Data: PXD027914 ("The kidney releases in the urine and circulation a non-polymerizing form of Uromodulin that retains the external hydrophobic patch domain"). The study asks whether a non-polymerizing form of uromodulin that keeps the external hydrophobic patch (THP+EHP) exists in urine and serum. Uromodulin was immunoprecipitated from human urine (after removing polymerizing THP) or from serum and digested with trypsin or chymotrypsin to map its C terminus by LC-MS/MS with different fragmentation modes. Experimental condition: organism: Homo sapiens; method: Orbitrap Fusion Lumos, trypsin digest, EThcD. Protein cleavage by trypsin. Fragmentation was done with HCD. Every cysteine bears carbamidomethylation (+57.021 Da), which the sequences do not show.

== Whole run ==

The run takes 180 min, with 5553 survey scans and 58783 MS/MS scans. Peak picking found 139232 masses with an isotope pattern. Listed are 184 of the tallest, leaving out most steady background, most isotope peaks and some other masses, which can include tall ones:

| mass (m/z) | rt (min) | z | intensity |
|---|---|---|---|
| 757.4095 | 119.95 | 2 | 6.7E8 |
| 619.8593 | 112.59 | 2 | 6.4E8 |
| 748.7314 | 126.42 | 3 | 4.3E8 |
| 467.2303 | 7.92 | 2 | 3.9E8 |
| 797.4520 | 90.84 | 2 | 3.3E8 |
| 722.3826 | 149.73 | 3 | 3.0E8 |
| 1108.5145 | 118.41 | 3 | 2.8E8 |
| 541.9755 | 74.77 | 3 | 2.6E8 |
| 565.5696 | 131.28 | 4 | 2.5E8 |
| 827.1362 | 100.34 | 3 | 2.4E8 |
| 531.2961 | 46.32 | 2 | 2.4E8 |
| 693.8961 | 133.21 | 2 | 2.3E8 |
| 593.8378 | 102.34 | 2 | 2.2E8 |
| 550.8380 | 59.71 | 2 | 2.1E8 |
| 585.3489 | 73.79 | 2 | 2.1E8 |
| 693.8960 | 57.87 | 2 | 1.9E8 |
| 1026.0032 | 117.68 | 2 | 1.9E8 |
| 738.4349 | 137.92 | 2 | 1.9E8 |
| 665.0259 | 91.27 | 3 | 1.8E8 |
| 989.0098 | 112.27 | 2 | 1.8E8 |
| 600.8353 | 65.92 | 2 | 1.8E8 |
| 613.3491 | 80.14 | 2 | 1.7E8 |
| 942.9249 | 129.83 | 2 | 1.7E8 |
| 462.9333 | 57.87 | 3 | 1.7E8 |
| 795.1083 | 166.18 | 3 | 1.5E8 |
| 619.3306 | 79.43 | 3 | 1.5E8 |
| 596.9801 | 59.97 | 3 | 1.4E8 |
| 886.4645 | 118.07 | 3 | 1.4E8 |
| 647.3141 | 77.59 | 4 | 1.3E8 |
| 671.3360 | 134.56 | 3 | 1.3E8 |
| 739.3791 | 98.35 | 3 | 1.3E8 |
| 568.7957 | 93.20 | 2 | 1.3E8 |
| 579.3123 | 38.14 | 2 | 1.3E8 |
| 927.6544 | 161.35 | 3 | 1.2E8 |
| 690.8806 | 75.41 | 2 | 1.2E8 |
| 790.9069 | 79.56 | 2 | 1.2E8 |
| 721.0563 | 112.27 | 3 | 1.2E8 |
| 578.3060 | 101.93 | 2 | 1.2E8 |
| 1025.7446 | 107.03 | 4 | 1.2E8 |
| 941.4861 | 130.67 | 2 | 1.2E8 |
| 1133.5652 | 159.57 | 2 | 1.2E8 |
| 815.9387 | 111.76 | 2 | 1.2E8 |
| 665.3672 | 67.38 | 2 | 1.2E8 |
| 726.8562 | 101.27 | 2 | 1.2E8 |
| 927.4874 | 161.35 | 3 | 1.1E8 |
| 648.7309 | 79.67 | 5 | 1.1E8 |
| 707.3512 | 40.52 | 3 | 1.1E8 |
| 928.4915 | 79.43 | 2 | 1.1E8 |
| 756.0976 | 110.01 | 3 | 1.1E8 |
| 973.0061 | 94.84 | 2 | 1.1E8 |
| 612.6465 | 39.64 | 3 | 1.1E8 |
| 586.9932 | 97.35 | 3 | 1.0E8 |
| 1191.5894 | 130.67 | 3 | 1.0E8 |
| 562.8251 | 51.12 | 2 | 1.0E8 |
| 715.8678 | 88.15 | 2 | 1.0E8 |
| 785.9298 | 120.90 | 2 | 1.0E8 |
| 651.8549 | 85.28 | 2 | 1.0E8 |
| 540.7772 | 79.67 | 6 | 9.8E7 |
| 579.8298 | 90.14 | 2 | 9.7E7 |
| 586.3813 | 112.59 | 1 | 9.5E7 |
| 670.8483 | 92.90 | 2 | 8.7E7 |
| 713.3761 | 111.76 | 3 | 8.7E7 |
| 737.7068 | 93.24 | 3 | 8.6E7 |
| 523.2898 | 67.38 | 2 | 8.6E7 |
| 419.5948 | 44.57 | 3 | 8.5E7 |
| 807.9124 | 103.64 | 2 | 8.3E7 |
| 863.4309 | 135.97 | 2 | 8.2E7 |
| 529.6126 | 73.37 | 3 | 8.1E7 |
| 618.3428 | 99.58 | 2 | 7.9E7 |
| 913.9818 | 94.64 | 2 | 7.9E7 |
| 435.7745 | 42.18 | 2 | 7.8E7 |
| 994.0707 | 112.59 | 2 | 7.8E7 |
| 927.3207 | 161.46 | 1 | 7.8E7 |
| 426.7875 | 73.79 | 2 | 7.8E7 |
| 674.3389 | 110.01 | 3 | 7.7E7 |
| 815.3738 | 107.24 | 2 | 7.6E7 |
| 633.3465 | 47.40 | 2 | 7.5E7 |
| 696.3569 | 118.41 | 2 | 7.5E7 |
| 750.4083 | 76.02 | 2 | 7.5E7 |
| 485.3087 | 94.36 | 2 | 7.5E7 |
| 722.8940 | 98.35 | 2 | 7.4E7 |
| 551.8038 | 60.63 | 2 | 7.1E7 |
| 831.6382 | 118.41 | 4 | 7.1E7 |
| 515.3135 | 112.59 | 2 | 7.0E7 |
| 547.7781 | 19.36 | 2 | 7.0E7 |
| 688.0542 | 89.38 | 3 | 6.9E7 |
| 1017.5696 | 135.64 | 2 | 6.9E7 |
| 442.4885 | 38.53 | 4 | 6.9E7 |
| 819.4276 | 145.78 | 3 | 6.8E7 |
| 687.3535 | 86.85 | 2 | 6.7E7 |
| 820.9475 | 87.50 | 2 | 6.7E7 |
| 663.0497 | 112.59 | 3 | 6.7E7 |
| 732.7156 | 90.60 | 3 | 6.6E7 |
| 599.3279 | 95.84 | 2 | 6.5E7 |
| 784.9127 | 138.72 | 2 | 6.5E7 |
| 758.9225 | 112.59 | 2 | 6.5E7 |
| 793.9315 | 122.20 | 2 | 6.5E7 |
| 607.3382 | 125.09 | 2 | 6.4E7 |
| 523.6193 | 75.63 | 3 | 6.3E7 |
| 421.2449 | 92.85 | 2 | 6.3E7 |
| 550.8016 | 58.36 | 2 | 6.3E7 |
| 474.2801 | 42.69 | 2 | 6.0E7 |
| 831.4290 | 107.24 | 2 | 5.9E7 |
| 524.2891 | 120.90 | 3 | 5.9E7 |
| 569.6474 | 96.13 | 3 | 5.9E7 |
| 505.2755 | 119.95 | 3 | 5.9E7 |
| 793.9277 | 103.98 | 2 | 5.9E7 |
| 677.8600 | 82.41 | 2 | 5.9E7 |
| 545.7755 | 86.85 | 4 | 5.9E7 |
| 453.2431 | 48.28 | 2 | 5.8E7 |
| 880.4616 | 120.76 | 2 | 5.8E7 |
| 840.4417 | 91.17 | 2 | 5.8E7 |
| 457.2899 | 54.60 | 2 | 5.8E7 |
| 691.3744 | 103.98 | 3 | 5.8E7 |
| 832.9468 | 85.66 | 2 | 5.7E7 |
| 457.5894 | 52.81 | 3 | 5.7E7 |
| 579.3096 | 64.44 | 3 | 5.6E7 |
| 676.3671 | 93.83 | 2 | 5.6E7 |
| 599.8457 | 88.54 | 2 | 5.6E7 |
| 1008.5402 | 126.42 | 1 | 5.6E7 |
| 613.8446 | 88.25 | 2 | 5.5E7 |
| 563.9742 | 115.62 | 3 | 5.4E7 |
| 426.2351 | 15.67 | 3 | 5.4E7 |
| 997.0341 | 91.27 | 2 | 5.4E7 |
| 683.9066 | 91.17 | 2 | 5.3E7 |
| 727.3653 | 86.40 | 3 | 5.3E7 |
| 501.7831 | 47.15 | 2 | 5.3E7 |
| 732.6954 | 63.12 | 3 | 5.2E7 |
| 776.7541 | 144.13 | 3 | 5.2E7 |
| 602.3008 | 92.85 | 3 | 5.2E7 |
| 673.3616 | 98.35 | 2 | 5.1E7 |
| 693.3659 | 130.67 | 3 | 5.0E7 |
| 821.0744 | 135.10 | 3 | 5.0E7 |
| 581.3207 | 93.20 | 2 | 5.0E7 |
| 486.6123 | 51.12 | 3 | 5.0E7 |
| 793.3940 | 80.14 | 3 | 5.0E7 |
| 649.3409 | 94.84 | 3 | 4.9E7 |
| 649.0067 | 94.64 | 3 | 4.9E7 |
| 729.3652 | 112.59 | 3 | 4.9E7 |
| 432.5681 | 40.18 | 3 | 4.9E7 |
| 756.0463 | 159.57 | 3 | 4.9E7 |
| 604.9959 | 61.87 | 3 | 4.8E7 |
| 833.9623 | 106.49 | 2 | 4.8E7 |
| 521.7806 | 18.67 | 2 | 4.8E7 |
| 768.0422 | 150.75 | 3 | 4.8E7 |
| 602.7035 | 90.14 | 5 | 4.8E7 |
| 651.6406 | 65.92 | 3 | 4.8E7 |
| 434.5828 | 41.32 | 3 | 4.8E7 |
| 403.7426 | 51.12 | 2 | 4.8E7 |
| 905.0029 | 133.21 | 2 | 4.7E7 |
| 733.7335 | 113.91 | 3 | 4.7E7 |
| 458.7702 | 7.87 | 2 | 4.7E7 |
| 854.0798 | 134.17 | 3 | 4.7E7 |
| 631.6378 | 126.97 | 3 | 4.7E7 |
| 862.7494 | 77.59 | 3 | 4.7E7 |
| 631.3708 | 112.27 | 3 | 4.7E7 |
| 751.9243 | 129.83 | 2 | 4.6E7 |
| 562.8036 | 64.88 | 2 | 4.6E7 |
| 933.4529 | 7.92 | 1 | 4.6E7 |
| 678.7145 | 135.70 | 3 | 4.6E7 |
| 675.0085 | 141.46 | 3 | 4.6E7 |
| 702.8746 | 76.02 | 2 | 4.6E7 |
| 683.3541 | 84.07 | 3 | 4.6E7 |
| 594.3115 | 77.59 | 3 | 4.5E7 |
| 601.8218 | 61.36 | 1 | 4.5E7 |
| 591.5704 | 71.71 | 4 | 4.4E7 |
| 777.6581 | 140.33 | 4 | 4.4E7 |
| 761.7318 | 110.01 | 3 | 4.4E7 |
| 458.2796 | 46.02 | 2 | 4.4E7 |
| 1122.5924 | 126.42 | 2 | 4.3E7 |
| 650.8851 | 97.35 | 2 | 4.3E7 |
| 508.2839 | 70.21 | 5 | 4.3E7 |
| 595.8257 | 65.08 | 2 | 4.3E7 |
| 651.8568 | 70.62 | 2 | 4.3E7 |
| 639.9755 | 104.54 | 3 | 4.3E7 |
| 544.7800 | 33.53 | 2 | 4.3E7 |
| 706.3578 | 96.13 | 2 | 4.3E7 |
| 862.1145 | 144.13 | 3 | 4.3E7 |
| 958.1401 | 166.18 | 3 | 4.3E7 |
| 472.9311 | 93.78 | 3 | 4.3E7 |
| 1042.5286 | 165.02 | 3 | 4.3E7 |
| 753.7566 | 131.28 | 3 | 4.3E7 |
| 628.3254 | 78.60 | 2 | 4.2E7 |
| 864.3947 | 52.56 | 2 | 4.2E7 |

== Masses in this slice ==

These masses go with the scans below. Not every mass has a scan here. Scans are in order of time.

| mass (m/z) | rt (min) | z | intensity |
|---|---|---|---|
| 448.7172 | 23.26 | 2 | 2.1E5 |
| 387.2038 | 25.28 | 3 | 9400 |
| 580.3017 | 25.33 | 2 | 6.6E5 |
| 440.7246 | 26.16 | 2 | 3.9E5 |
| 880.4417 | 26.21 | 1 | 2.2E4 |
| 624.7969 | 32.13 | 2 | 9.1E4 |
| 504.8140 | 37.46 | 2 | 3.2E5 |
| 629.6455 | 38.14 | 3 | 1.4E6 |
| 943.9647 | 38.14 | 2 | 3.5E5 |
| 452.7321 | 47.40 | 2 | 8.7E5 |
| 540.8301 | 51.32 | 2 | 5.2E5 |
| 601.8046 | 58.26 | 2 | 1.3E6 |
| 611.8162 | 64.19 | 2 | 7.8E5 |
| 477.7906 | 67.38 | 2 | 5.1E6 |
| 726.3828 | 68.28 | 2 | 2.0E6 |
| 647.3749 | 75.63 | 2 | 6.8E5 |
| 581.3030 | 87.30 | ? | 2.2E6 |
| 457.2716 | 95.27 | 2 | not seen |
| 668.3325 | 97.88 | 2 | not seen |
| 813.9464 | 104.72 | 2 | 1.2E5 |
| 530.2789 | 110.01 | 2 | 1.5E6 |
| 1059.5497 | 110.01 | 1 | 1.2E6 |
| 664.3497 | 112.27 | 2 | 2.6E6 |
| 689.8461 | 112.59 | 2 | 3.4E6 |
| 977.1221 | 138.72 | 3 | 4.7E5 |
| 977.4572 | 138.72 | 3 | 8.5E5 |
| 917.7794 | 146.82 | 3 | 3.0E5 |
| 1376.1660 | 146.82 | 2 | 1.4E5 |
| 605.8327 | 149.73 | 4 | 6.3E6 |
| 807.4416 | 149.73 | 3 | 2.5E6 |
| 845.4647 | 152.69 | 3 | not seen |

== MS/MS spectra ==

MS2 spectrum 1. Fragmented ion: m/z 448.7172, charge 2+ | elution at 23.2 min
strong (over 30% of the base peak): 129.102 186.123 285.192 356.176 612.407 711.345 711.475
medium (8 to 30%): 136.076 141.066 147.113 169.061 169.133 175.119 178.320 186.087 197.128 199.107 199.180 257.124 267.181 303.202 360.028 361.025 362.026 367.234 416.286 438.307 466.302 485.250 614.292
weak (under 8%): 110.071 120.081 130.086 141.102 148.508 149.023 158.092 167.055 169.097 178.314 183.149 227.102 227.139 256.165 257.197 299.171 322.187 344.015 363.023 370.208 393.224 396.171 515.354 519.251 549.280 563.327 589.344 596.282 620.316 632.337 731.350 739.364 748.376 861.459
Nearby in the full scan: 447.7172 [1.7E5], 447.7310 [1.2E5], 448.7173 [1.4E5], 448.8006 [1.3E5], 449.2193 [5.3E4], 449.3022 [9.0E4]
Fragment annotation:
175.12  y1
322.19  y2
485.25  y3
614.29  y4
711.35  y5
356.18  y5++
186.09  b2
596.28  y4-H2O
169.06  b2-NH3
158.09  a2
120.08  imm(F)
136.08  imm(Y)
What it could be: {"ANPEYFR": "90%"}
Probably co-isolated: GKVPVLGVK, charge 2, m/z 448.80; its peaks: y1 147.11, b2 186.12, b3 285.19, y3 303.20, y4 416.29, y5 515.35, y6 612.41, y7 711.48

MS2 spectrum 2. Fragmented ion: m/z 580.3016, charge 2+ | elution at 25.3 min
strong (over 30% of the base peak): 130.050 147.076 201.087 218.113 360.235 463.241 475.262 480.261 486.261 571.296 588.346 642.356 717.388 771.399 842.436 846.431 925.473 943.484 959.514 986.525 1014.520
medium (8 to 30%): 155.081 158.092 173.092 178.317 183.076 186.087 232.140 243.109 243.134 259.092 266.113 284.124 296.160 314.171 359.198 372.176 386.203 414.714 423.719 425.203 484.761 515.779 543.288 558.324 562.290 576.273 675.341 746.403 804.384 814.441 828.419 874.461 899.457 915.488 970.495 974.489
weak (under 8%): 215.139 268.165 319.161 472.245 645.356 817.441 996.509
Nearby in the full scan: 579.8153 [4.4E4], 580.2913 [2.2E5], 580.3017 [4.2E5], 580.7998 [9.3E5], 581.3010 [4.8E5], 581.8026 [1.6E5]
Fragment annotation:
232.14  y2
360.24  y3
475.26  y4
588.35  y5
717.39  y6
359.20  y6++
846.43  y7
423.72  y7++
959.51  y8
480.26  y8++
515.78  y9++
201.09  b2
314.17  b3
158.09  y1-NH3
828.42  y7-H2O
414.71  y7-H2O++
183.08  b2-H2O
296.16  b3-H2O
425.20  b4-H2O
173.09  a2
571.30  precursor-H2O++
215.14  int. LE-CO
243.13  int. LE
259.09  int. EE
372.18  int. LEE
What it could be: {"EALEELDKGR": "99%"}
Probably co-isolated: RVEASVEATAQ, charge 2, m/z 580.80; its peaks: y1 147.08, y2 218.11, y3 319.16, b5 543.29, b6 642.36, b7 771.40, b8 842.44, b9 943.48, b10 1014.52

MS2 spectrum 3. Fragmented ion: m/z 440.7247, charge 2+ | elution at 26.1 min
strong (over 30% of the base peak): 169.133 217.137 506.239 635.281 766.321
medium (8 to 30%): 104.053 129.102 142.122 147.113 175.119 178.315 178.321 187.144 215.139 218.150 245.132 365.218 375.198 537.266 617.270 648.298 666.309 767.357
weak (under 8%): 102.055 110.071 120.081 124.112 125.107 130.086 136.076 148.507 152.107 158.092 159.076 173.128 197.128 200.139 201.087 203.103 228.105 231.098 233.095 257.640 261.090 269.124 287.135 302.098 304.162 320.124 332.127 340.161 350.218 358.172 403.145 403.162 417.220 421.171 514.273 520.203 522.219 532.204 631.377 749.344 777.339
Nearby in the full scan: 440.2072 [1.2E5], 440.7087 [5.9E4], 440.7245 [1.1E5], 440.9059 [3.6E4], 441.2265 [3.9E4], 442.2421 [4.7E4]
Fragment annotation:
147.11  y1
218.15  y2
365.22  y3
537.27  y5
666.31  y6
767.36  y7
215.14  b2
129.10  y1-H2O
130.09  y1-NH3
200.14  y2-H2O
648.30  y6-H2O
749.34  y7-H2O
197.13  b2-H2O
187.14  a2
302.10  int. EGD
320.12  int. GDF
403.15  int. TEGD
102.06  imm(E)
120.08  imm(F)
What it could be: {"LTEGDFAK": "98%"}
Probably co-isolated: LMEMAER, charge 2, m/z 440.21; its peaks: y1 175.12, b2 245.13, y2 304.16, y3 375.20, y4 506.24, y5 635.28, y6 766.32

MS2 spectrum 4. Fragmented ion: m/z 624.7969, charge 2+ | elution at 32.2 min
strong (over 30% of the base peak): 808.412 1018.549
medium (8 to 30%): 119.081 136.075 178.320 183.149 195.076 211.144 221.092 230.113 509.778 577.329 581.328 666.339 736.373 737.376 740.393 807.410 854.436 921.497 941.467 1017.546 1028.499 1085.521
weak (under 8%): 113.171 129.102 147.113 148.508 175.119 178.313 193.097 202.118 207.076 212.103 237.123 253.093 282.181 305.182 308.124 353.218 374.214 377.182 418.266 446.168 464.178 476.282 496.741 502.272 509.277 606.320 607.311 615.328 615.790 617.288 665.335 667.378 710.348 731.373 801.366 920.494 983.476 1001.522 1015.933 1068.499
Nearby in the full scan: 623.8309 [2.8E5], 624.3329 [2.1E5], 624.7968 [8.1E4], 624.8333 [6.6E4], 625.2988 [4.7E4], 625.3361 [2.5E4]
Fragment annotation:
175.12  y1
476.28  y4
577.33  y5
740.39  y6
854.44  y7
941.47  y8
1028.50  y9
1085.52  y10
221.09  b2
308.12  b3
1068.50  y10-NH3
193.10  a2
615.79  precursor-H2O++
136.08  imm(Y)
What it could be: {"YGSSNYTSTLR": "99%"}
Probably co-isolated: TQPLAAYQAQR, charge 2, m/z 623.83; its peaks: b2 230.11, y3 374.21, y4 502.27, y5 665.34, y6 736.37, y7 807.41, y8 920.49, y9 1017.55

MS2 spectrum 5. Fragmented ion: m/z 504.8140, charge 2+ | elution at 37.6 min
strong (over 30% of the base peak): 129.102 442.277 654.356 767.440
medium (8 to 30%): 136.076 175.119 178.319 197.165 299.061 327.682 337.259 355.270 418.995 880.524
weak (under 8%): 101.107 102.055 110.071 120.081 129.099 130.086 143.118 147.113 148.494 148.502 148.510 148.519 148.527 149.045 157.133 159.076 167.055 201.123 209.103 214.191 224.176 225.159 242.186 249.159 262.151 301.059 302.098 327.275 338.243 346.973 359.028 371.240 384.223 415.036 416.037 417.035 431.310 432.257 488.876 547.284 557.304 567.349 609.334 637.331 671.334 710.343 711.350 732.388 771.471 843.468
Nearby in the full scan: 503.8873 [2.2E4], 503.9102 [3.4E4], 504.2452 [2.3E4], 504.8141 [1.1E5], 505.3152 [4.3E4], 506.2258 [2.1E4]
Fragment annotation:
175.12  y1
371.24  y3
442.28  y4
557.30  y5
654.36  y6
327.68  y6++
767.44  y7
384.22  y7++
880.52  y8
242.19  b2
355.27  b3
567.35  b5
637.33  y6-NH3
432.26  y8-NH3++
224.18  b2-H2O
225.16  b2-NH3
337.26  b3-H2O
338.24  b3-NH3
101.11  a1
214.19  a2
327.28  a3
What it could be: {"KLLPDAPVR": "99%"}

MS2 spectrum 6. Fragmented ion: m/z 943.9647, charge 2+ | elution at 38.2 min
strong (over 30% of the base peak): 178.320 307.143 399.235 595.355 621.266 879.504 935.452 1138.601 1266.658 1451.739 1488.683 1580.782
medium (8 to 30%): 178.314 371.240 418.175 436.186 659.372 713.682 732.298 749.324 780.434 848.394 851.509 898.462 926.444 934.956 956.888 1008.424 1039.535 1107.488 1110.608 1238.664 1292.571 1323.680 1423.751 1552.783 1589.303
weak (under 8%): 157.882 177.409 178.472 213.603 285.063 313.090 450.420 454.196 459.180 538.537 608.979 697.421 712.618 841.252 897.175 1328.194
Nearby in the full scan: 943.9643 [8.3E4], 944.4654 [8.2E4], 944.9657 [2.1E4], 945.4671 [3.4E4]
Fragment annotation:
307.14  y2
436.19  y3
621.27  y5
749.32  y6
848.39  y7
1008.42  y8
1107.49  y9
1292.57  y11
1488.68  y13
399.24  b3
595.36  b5
780.43  b7
879.50  b8
1039.54  b9
1138.60  b10
1266.66  b11
1323.68  b12
1451.74  b13
1580.78  b14
418.18  y3-H2O
732.30  y6-NH3
371.24  a3
851.51  a8
1110.61  a10
1238.66  a11
1423.75  a13
1552.78  a14
934.96  precursor-H2O++
935.45  precursor-NH3++
What it could be: {"RLEPVGQVCVQGQECK": "85%", "RIEPVGQVCVQGQECK": "15%"}
Mass alone cannot separate the I and L versions.

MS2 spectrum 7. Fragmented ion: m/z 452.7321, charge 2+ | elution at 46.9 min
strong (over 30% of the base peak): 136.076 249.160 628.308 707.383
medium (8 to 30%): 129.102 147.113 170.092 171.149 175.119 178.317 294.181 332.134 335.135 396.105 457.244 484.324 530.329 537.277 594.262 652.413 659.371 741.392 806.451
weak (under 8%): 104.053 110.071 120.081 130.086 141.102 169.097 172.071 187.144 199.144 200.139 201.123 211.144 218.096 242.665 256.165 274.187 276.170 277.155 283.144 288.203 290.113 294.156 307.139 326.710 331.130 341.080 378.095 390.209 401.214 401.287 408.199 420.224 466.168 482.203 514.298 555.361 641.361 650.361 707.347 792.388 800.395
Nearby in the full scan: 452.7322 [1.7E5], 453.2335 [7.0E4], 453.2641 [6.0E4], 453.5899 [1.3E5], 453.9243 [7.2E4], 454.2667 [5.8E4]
Fragment annotation:
147.11  y1
294.18  y2
457.24  y3
628.31  y5
741.39  y6
277.16  b2
129.10  y1-H2O
130.09  y1-NH3
276.17  y2-H2O
249.16  a2
335.14  int. GNY
482.20  int. GNYF
120.08  imm(F)
136.08  imm(Y)
What it could be: {"YIGNYFK": "99%"}
Probably co-isolated: VVGLFSQR, charge 2, m/z 453.26; its peaks: y1 175.12, b2 199.14, b3 256.17, y3 390.21, y4 537.28, y5 650.36, y6 707.38, y7 806.45

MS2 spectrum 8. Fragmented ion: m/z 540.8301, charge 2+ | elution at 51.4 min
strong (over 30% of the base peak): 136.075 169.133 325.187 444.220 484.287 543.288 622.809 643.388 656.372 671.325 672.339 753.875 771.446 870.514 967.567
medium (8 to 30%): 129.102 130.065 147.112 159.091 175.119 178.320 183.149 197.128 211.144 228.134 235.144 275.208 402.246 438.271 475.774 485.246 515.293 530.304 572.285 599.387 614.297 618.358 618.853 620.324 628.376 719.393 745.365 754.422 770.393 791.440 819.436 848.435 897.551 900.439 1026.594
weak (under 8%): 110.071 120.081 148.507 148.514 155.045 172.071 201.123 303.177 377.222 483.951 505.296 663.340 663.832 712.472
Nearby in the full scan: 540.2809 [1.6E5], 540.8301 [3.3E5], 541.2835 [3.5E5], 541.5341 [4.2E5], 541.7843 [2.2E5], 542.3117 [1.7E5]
Fragment annotation:
175.12  y1
303.18  y2
402.25  y3
530.30  y4
643.39  y5
771.45  y6
870.51  y7
967.57  y8
484.29  y8++
211.14  b2
438.27  b4
754.42  y6-NH3
475.77  y8-NH3++
183.15  a2
325.19  int. PVQ
What it could be: {"IPVQIQVQR": "99%"}
Probably co-isolated: RGTEVIYVTGNHDEFLRR, charge 4, m/z 541.28; its peaks: b4 444.22, b5 543.29, b6 656.37, b7 819.44

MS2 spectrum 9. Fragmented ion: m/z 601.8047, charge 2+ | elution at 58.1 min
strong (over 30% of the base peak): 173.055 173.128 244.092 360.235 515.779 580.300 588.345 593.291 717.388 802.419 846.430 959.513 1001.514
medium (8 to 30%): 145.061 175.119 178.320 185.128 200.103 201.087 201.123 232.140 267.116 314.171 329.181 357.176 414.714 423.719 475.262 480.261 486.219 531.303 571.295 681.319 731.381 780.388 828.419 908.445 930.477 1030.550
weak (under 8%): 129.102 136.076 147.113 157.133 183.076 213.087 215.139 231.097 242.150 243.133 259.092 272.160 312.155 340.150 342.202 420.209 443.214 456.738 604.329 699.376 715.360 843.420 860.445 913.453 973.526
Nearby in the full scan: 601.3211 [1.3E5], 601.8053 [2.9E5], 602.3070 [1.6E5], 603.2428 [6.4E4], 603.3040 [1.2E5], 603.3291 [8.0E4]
Compared with scan 2, the neutral mass is about 43.01 Da heavier. The peaks in common include that scan's y4, y5, y6, y7, y7++, y8, y8++ and y9++. Moved by the same mass: scan 2's b2 to 244.09, b3 to 357.18.
Fragment annotation:
175.12  y1
232.14  y2
360.24  y3
475.26  y4
588.35  y5
717.39  y6
846.43  y7
423.72  y7++
959.51  y8
480.26  y8++
1030.55  y9
515.78  y9++
173.06  b1
244.09  b2
357.18  b3
486.22  b4
699.38  y6-H2O
828.42  y7-H2O
414.71  y7-H2O++
145.06  a1
329.18  a3
593.29  precursor-NH3++
157.13  int. AL-CO
185.13  int. AL
215.14  int. LE-CO
231.10  int. EE-CO
243.13  int. LE
259.09  int. EE
314.17  int. ALE
443.21  int. ALEE
What it could be: {"[Carbamyl]-EALEELDKGR": "90%"}

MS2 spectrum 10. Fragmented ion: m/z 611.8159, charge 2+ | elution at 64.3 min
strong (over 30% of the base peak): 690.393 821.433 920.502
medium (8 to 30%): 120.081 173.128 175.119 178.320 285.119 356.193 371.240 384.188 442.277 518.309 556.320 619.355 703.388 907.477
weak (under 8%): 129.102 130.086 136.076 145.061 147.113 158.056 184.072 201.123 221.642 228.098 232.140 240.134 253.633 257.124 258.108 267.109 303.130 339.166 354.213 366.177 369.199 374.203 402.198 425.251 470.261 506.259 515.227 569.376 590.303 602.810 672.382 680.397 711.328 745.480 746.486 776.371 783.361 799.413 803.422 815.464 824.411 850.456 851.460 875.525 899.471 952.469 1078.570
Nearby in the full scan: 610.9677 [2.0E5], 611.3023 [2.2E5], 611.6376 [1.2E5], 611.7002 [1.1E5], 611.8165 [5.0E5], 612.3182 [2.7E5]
Fragment annotation:
175.12  y1
371.24  y3
518.31  y4
619.36  y5
690.39  y6
821.43  y7
920.50  y8
1078.57  y10
145.06  b2
303.13  b4
402.20  b5
354.21  y3-NH3
672.38  y6-H2O
803.42  y7-H2O
184.07  b3-H2O
285.12  b4-H2O
384.19  b5-H2O
515.23  b6-H2O
374.20  a5
602.81  precursor-H2O++
173.13  int. TV-CO
201.12  int. TV
120.08  imm(F)
What it could be: {"GSGTVMATFPVR": "99%"}

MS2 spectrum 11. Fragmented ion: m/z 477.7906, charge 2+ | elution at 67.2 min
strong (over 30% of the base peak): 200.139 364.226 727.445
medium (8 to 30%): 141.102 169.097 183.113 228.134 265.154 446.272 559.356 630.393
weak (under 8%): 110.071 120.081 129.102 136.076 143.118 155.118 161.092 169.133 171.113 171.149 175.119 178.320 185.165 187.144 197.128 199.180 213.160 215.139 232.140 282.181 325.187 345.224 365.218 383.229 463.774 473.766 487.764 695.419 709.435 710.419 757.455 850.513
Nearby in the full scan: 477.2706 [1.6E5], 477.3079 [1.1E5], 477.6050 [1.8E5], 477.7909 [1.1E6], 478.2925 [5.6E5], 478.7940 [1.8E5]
Fragment annotation:
175.12  y1
232.14  y2
345.22  y3
446.27  y4
559.36  y5
630.39  y6
727.45  y7
364.23  y7++
228.13  b2
325.19  b3
709.44  y7-H2O
710.42  y7-NH3
200.14  a2
141.10  int. PA-CO
143.12  int. LG-CO
169.10  int. PA
171.11  int. LG
187.14  int. IT-CO
197.13  int. IT-H2O
215.14  int. IT
282.18  int. LPA
383.23  int. PAIT
What it could be: {"NLPAITLGR": "75%", "NLPAITIGR": "25%"}
Mass alone cannot separate the I and L versions.

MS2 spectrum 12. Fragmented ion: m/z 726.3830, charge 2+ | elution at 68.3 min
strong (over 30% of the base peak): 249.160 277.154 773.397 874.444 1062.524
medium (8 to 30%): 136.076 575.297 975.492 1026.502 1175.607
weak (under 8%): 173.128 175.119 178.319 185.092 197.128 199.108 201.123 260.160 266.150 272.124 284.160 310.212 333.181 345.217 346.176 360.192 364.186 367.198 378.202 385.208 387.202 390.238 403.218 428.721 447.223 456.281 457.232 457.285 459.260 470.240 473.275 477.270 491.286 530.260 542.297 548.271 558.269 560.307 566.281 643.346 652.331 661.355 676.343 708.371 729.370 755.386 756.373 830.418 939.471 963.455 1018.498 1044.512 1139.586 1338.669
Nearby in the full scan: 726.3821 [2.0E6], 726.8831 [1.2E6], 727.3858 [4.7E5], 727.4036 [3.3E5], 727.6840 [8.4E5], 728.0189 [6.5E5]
Fragment annotation:
175.12  y1
575.30  y5
676.34  y6
773.40  y7
387.20  y7++
874.44  y8
975.49  y9
1062.52  y10
1175.61  y11
1338.67  y12
277.15  b2
390.24  b3
477.27  b4
558.27  y5-NH3
755.39  y7-H2O
756.37  y7-NH3
428.72  y8-H2O++
1044.51  y10-H2O
459.26  b4-H2O
560.31  b5-H2O
661.36  b6-H2O
249.16  a2
173.13  int. IS-CO
199.11  int. TP
201.12  int. IS
346.18  int. YIS-H2O
364.19  int. YIS
367.20  int. PTPA
403.22  int. ISTT
136.08  imm(Y)
What it could be: {"LYISTTPTPATMR": "99%"}

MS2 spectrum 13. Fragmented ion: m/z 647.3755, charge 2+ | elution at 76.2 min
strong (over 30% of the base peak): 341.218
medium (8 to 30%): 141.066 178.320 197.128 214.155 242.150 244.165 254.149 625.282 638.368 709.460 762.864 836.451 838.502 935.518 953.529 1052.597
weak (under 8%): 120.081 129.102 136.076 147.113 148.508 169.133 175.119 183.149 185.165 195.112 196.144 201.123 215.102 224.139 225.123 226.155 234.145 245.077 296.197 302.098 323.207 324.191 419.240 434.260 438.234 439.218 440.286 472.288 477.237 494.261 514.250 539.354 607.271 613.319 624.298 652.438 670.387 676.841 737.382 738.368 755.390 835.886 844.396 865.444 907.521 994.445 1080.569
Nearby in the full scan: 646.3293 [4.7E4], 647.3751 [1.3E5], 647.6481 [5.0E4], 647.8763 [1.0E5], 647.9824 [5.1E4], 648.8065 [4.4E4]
Fragment annotation:
147.11  y1
244.17  y2
440.29  y4
539.35  y5
652.44  y6
709.46  y7
838.50  y8
1052.60  y10
242.15  b2
341.22  b3
755.39  b7
953.53  b9
129.10  y1-H2O
226.16  y2-H2O
224.14  b2-H2O
225.12  b2-NH3
323.21  b3-H2O
324.19  b3-NH3
438.23  b4-H2O
439.22  b4-NH3
624.30  b6-H2O
625.28  b6-NH3
737.38  b7-H2O
738.37  b7-NH3
836.45  b8-H2O
935.52  b9-H2O
214.16  a2
638.37  precursor-H2O++
169.13  int. VP-CO
195.11  int. PP
197.13  int. VP
215.10  int. VD
245.08  int. DE
296.20  int. VVP
302.10  int. DEG
What it could be: {"QLVDEGLVVPPK": "99%"}

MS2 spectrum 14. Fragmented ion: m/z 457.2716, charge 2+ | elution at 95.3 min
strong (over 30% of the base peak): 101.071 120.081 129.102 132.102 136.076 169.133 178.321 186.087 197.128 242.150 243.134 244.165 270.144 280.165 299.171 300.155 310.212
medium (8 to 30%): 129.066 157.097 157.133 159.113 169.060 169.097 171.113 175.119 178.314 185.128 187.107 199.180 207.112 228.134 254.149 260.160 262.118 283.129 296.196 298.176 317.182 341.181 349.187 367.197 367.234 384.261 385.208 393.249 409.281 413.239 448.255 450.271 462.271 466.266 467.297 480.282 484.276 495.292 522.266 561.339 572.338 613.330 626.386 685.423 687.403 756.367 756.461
Fragment annotation:
132.10  y1
260.16  y2
317.18  y3
626.39  y6
187.11  b2
385.21  b4
484.28  b5
242.15  y2-H2O
243.13  y2-NH3
299.17  y3-H2O
300.16  y3-NH3
413.24  y4-NH3
169.10  b2-H2O
270.14  b3-H2O
367.20  b4-H2O
466.27  b5-H2O
159.11  a2
280.17  int. TPV-H2O
298.18  int. TPV
310.21  int. PVL
367.23  int. PVLG
495.29  int. PVLGQ
101.07  imm(Q)
What it could be: {"VSTPVLGQL": "99%"}

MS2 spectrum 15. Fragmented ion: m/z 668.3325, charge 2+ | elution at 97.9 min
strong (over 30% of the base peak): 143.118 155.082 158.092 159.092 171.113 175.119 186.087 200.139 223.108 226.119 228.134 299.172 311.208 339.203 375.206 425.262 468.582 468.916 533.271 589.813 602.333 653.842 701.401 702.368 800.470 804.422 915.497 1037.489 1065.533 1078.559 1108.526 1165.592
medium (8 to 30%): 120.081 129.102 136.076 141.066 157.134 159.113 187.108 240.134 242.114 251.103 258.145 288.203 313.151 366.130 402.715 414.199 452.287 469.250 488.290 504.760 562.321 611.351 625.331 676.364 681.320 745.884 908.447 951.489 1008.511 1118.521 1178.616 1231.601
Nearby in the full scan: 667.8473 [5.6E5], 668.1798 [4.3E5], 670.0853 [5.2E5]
Fragment annotation:
175.12  y1
288.20  y2
681.32  y5
908.45  y7
1037.49  y8
1108.53  y9
228.13  b2
299.17  b3
158.09  y1-NH3
200.14  a2
136.08  imm(Y)
What it could be: {"NLAENLDDYLR": "99%"}
Probably co-isolated: NAIDVGSRPYGQSAWSGKPGAIISVSPGAIGGFGANHHLR, charge 6, m/z 667.85; its peaks: b2 186.09, b4 414.20, y3 425.26, y4 562.32, y5 676.36, y7 804.42, y8 951.49, y9 1008.51, y10 1065.53, y11 1178.62

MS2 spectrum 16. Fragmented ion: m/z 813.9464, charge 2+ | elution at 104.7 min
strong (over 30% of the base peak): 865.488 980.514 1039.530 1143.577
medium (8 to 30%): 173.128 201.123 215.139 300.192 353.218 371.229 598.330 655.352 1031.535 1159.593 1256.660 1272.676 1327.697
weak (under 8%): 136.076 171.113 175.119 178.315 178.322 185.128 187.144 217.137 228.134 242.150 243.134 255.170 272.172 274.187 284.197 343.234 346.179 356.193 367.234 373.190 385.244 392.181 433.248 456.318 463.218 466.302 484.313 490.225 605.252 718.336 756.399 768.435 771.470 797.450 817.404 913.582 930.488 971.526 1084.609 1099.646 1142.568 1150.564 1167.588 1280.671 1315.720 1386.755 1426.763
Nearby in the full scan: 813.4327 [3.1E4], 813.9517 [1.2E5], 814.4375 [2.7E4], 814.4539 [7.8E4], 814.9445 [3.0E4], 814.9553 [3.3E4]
Fragment annotation:
175.12  y1
272.17  y2
598.33  y5
655.35  y6
768.44  y7
865.49  y8
433.25  y8++
980.51  y9
1143.58  y10
1256.66  y11
1327.70  y12
1426.76  y13
201.12  b2
300.19  b3
371.23  b4
484.31  b5
353.22  b4-H2O
466.30  b5-H2O
173.13  a2
343.23  a4
456.32  a5
171.11  int. VA
185.13  int. AL
284.20  int. LVA
392.18  int. LYD
463.22  int. ALYD
136.08  imm(Y)
What it could be: {"SLVALYDPIGPTQPR": "99%"}

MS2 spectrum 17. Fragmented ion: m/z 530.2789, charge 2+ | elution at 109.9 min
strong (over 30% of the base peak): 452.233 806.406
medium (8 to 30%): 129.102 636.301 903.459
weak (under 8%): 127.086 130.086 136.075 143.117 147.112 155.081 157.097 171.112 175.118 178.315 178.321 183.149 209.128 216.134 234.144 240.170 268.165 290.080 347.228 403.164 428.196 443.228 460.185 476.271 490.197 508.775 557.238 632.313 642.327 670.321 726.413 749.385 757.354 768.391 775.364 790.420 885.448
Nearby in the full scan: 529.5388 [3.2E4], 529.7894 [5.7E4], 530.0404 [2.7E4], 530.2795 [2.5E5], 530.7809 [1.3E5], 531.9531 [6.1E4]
Fragment annotation:
147.11  y1
234.14  y2
347.23  y3
476.27  y4
636.30  y5
749.39  y6
806.41  y7
903.46  y8
452.23  y8++
157.10  b1
130.09  y1-NH3
216.13  y2-H2O
885.45  y8-H2O
443.23  y8-H2O++
129.10  a1
127.09  int. PG-CO
143.12  int. GI-CO
155.08  int. PG
171.11  int. GI
268.17  int. PGI
290.08  int. CE
403.16  int. ICE
428.20  int. PGIC
460.19  int. GICE
490.20  int. CELS
557.24  int. PGICE
670.32  int. PGICEL
What it could be: {"[Carbamyl]-LPGICELSK": "90%"}

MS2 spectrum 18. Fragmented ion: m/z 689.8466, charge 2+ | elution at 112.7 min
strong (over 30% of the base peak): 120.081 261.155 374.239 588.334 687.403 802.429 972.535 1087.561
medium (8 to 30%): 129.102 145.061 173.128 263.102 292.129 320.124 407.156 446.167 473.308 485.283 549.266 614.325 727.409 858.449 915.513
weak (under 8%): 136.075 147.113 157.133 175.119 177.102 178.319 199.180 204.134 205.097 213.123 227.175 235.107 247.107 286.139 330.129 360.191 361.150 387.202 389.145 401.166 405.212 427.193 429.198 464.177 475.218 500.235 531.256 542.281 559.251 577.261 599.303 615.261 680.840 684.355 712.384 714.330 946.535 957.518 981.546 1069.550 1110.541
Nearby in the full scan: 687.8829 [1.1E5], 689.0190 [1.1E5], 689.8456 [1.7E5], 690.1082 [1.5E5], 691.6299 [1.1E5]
Fragment annotation:
147.11  y1
204.13  y2
261.16  y3
374.24  y4
473.31  y5
588.33  y6
687.40  y7
802.43  y8
915.51  y9
972.54  y10
1087.56  y11
145.06  b2
292.13  b3
407.16  b4
464.18  b5
577.26  b6
129.10  y1-H2O
1069.55  y11-H2O
389.15  b4-H2O
446.17  b5-H2O
559.25  b6-H2O
549.27  a6
680.84  precursor-H2O++
177.10  int. GF-CO
205.10  int. GF
235.11  int. FD-CO
263.10  int. FD
286.14  int. DGL
320.12  int. GFD
330.13  int. DVD
401.17  int. DGLD
429.20  int. DVDV
120.08  imm(F)
What it could be: {"SGFDGLDVDVLGGK": "99%"}

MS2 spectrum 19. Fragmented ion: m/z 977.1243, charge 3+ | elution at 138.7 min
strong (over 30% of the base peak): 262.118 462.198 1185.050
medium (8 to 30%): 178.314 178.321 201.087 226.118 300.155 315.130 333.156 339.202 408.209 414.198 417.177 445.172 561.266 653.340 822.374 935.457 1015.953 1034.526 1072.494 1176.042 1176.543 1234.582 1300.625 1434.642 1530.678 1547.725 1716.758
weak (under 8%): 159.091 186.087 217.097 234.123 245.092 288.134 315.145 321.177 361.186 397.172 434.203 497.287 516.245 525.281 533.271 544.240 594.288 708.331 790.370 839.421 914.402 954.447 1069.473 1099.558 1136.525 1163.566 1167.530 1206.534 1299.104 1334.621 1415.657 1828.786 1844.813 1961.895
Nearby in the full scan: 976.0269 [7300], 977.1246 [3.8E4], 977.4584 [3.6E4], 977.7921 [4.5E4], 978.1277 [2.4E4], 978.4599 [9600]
Fragment annotation:
321.18  y3
408.21  y4
594.29  y5
708.33  y6
822.37  y7
935.46  y8
1034.53  y9
1163.57  y10
1300.63  y11
1415.66  y12
1530.68  y13
1716.76  y14
1844.81  y15
1015.95  y16++
1072.49  y17++
1136.53  y18++
1185.05  y19++
1234.58  y20++
1299.10  y21++
1334.62  y22++
262.12  b2
333.16  b3
462.20  b4
561.27  b5
914.40  y15-NH3++
1176.04  y19-H2O++
1176.54  y19-NH3++
245.09  b2-NH3
315.15  b3-H2O
445.17  b4-NH3
544.24  b5-NH3
234.12  a2
434.20  a4
533.27  a5
186.09  int. NA
201.09  int. AE
226.12  int. PQ
300.16  int. AEV
315.13  int. NAE
339.20  int. PQI
414.20  int. NAEV
525.28  int. PQIW
653.34  int. PQIWQ
839.42  int. PQIWQW
159.09  imm(W)
What it could be: {"FNAEVPQIWQWDDHEVINNWSSSK": "99%"}

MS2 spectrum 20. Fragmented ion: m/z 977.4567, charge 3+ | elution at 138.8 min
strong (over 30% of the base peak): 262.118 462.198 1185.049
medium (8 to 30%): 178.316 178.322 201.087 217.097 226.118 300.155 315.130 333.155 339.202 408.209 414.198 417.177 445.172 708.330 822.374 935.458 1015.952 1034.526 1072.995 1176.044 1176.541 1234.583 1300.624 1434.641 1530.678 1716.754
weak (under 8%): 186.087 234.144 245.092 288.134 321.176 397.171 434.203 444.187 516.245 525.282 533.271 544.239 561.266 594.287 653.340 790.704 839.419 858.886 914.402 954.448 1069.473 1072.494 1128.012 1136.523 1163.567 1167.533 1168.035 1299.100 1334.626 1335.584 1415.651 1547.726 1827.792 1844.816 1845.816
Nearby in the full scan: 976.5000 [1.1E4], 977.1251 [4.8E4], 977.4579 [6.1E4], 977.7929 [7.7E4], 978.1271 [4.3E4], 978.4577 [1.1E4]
Fragment annotation:
234.14  y2
321.18  y3
408.21  y4
594.29  y5
708.33  y6
822.37  y7
935.46  y8
1034.53  y9
1163.57  y10
1300.62  y11
1415.65  y12
1530.68  y13
1716.75  y14
858.89  y14++
1844.82  y15
1015.95  y16++
1072.49  y17++
1136.52  y18++
1185.05  y19++
1234.58  y20++
1299.10  y21++
1334.63  y22++
262.12  b2
333.16  b3
462.20  b4
561.27  b5
1827.79  y15-NH3
914.40  y15-NH3++
1128.01  y18-NH3++
1176.04  y19-H2O++
1176.54  y19-NH3++
245.09  b2-NH3
444.19  b4-H2O
445.17  b4-NH3
544.24  b5-NH3
434.20  a4
533.27  a5
186.09  int. NA
201.09  int. AE
226.12  int. PQ
300.16  int. AEV
315.13  int. NAE
339.20  int. PQI
414.20  int. NAEV
525.28  int. PQIW
653.34  int. PQIWQ
839.42  int. PQIWQW
1073.00  y17++ 13C
1845.82  y15 13C
What it could be: {"FNAEVPQIWQWDDHEVINNWSSSK at M+1": "99%"}

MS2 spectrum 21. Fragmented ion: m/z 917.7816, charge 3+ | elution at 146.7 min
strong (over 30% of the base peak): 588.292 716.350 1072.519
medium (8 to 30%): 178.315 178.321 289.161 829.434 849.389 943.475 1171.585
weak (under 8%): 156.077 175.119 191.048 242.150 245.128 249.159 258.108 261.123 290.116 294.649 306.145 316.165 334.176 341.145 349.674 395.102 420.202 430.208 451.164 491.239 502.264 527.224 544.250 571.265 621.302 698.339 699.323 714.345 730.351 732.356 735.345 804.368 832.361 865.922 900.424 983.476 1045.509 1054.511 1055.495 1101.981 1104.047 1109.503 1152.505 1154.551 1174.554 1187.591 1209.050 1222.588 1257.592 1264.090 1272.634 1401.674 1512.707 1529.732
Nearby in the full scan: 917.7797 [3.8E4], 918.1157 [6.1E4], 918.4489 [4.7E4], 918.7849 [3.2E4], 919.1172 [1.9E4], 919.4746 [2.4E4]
Fragment annotation:
175.12  y1
289.16  y2
420.20  y3
491.24  y4
588.29  y5
294.65  y5++
716.35  y6
829.43  y7
943.48  y8
1072.52  y9
1171.59  y10
1272.63  y11
1401.67  y12
1529.73  y13
306.15  b3
621.30  b6
735.35  b7
849.39  b8
1109.50  b10
1222.59  b11
571.27  y5-NH3
699.32  y6-NH3
1054.51  y9-H2O
1055.50  y9-NH3
1154.55  y10-NH3
1512.71  y13-NH3
832.36  b8-NH3
242.15  int. LQ
245.13  int. PF
258.11  int. QE
261.12  int. YP
316.17  int. PFA
430.21  int. PFAN
502.26  int. PYLQ
544.25  int. PFANN
732.36  int. PYLQET
What it could be: {"AAYPFANNPYLQETVENLQPAMNR": "99%"}

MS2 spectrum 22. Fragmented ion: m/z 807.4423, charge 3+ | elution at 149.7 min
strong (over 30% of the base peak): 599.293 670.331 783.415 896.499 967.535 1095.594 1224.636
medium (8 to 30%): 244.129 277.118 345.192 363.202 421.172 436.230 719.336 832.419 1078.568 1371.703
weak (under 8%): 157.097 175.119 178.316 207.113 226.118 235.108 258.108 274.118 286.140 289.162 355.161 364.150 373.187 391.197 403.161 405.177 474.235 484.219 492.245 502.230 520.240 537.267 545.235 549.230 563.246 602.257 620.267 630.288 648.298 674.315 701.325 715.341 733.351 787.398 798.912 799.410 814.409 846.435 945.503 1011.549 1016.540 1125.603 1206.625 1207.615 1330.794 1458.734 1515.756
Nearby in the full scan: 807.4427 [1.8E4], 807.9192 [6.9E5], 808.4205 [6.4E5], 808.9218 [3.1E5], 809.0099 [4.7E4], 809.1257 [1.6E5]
Fragment annotation:
175.12  y1
1330.79  y12
1011.55  y17++
1125.60  y19++
286.14  b3
670.33  b12-H2O++
What it could be: {"VADLYDYLHPAVLQALQHVVR": "90%"}
Probably co-isolated: VGSFEQALIAYFNR, charge 2, m/z 807.92; its peaks: b2 157.10, b3 244.13, y2 289.16, b4 391.20, y3 436.23, b5 520.24, y4 599.29, b6 648.30, b7 719.34, y6 783.42, b8 832.42, y7 896.50, b9 945.50, y8 967.54, b10 1016.54, y9 1095.59, y10 1224.64, y11 1371.70, y12 1458.73, y13 1515.76

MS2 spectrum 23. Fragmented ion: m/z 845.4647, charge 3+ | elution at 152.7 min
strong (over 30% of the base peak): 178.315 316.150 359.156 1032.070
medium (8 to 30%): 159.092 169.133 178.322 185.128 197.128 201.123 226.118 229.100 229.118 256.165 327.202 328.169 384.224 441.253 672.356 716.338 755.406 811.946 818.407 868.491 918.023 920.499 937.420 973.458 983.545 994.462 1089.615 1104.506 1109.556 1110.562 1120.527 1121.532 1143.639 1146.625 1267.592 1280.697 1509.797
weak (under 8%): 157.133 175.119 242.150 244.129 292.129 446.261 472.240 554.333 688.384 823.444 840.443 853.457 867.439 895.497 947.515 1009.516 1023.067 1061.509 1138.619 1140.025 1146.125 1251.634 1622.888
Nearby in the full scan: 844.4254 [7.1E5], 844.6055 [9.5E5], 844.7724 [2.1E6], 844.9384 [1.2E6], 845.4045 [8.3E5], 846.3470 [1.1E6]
Fragment annotation:
446.26  y4
672.36  y6
947.52  y8
1143.64  y10
1280.70  y11
1509.80  y14
755.41  y14++
1622.89  y15
811.95  y15++
868.49  y16++
918.02  y17++
983.55  y18++
1032.07  y19++
1146.13  y21++
244.13  b2
359.16  b3
472.24  b4
328.17  y6-NH3++
1023.07  y19-H2O++
226.12  b2-H2O
169.13  int. PV-CO
197.13  int. PV
201.12  int. LD-CO
229.10  int. PM
229.12  int. LD
441.25  int. IPMV
554.33  int. PMVIL
1146.63  y21++ 13C
What it could be: {"[Carbamyl]-SLDIPMVILGTAHPVKFPEAVEK": "45%", "[Carbamyl]-SLDLPMVILGTAHPVKFPEAVEK": "45%"}
Mass alone cannot separate the I and L versions.

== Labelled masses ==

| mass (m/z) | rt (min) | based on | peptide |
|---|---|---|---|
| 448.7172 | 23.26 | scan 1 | ANPEYFR |
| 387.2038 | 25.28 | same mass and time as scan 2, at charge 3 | EALEELDKGR |
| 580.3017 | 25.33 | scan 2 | EALEELDKGR |
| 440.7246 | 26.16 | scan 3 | LTEGDFAK |
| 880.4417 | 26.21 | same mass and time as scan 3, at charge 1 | LTEGDFAK |
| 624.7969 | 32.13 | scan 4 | YGSSNYTSTLR |
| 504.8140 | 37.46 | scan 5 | KLLPDAPVR |
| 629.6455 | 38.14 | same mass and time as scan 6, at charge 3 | RLEPVGQVCVQGQECK |
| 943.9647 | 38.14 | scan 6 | RLEPVGQVCVQGQECK |
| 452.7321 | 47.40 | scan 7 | YIGNYFK |
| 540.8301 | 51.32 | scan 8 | IPVQIQVQR |
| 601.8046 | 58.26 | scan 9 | [Carbamyl]-EALEELDKGR |
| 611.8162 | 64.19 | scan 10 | GSGTVMATFPVR |
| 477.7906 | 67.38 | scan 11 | NLPAITLGR (I or L uncertain) |
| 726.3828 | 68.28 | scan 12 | LYISTTPTPATMR |
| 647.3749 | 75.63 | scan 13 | QLVDEGLVVPPK |
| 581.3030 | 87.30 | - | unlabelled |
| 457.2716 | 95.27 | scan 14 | VSTPVLGQL |
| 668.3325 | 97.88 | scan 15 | NLAENLDDYLR |
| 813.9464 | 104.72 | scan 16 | SLVALYDPIGPTQPR |
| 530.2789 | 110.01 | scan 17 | [Carbamyl]-LPGICELSK |
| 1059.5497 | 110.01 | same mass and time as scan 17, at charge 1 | [Carbamyl]-LPGICELSK |
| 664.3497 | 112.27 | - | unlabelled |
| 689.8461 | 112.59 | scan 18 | SGFDGLDVDVLGGK |
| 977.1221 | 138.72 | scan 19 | FNAEVPQIWQWDDHEVINNWSSSK |
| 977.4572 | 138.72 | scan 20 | FNAEVPQIWQWDDHEVINNWSSSK at M+1 |
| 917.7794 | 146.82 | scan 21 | AAYPFANNPYLQETVENLQPAMNR |
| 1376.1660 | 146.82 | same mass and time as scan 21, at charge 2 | AAYPFANNPYLQETVENLQPAMNR |
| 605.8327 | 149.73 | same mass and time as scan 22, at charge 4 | VADLYDYLHPAVLQALQHVVR |
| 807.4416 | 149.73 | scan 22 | VADLYDYLHPAVLQALQHVVR |
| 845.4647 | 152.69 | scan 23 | [Carbamyl]-SLDIPMVILGTAHPVKFPEAVEK (I or L uncertain) |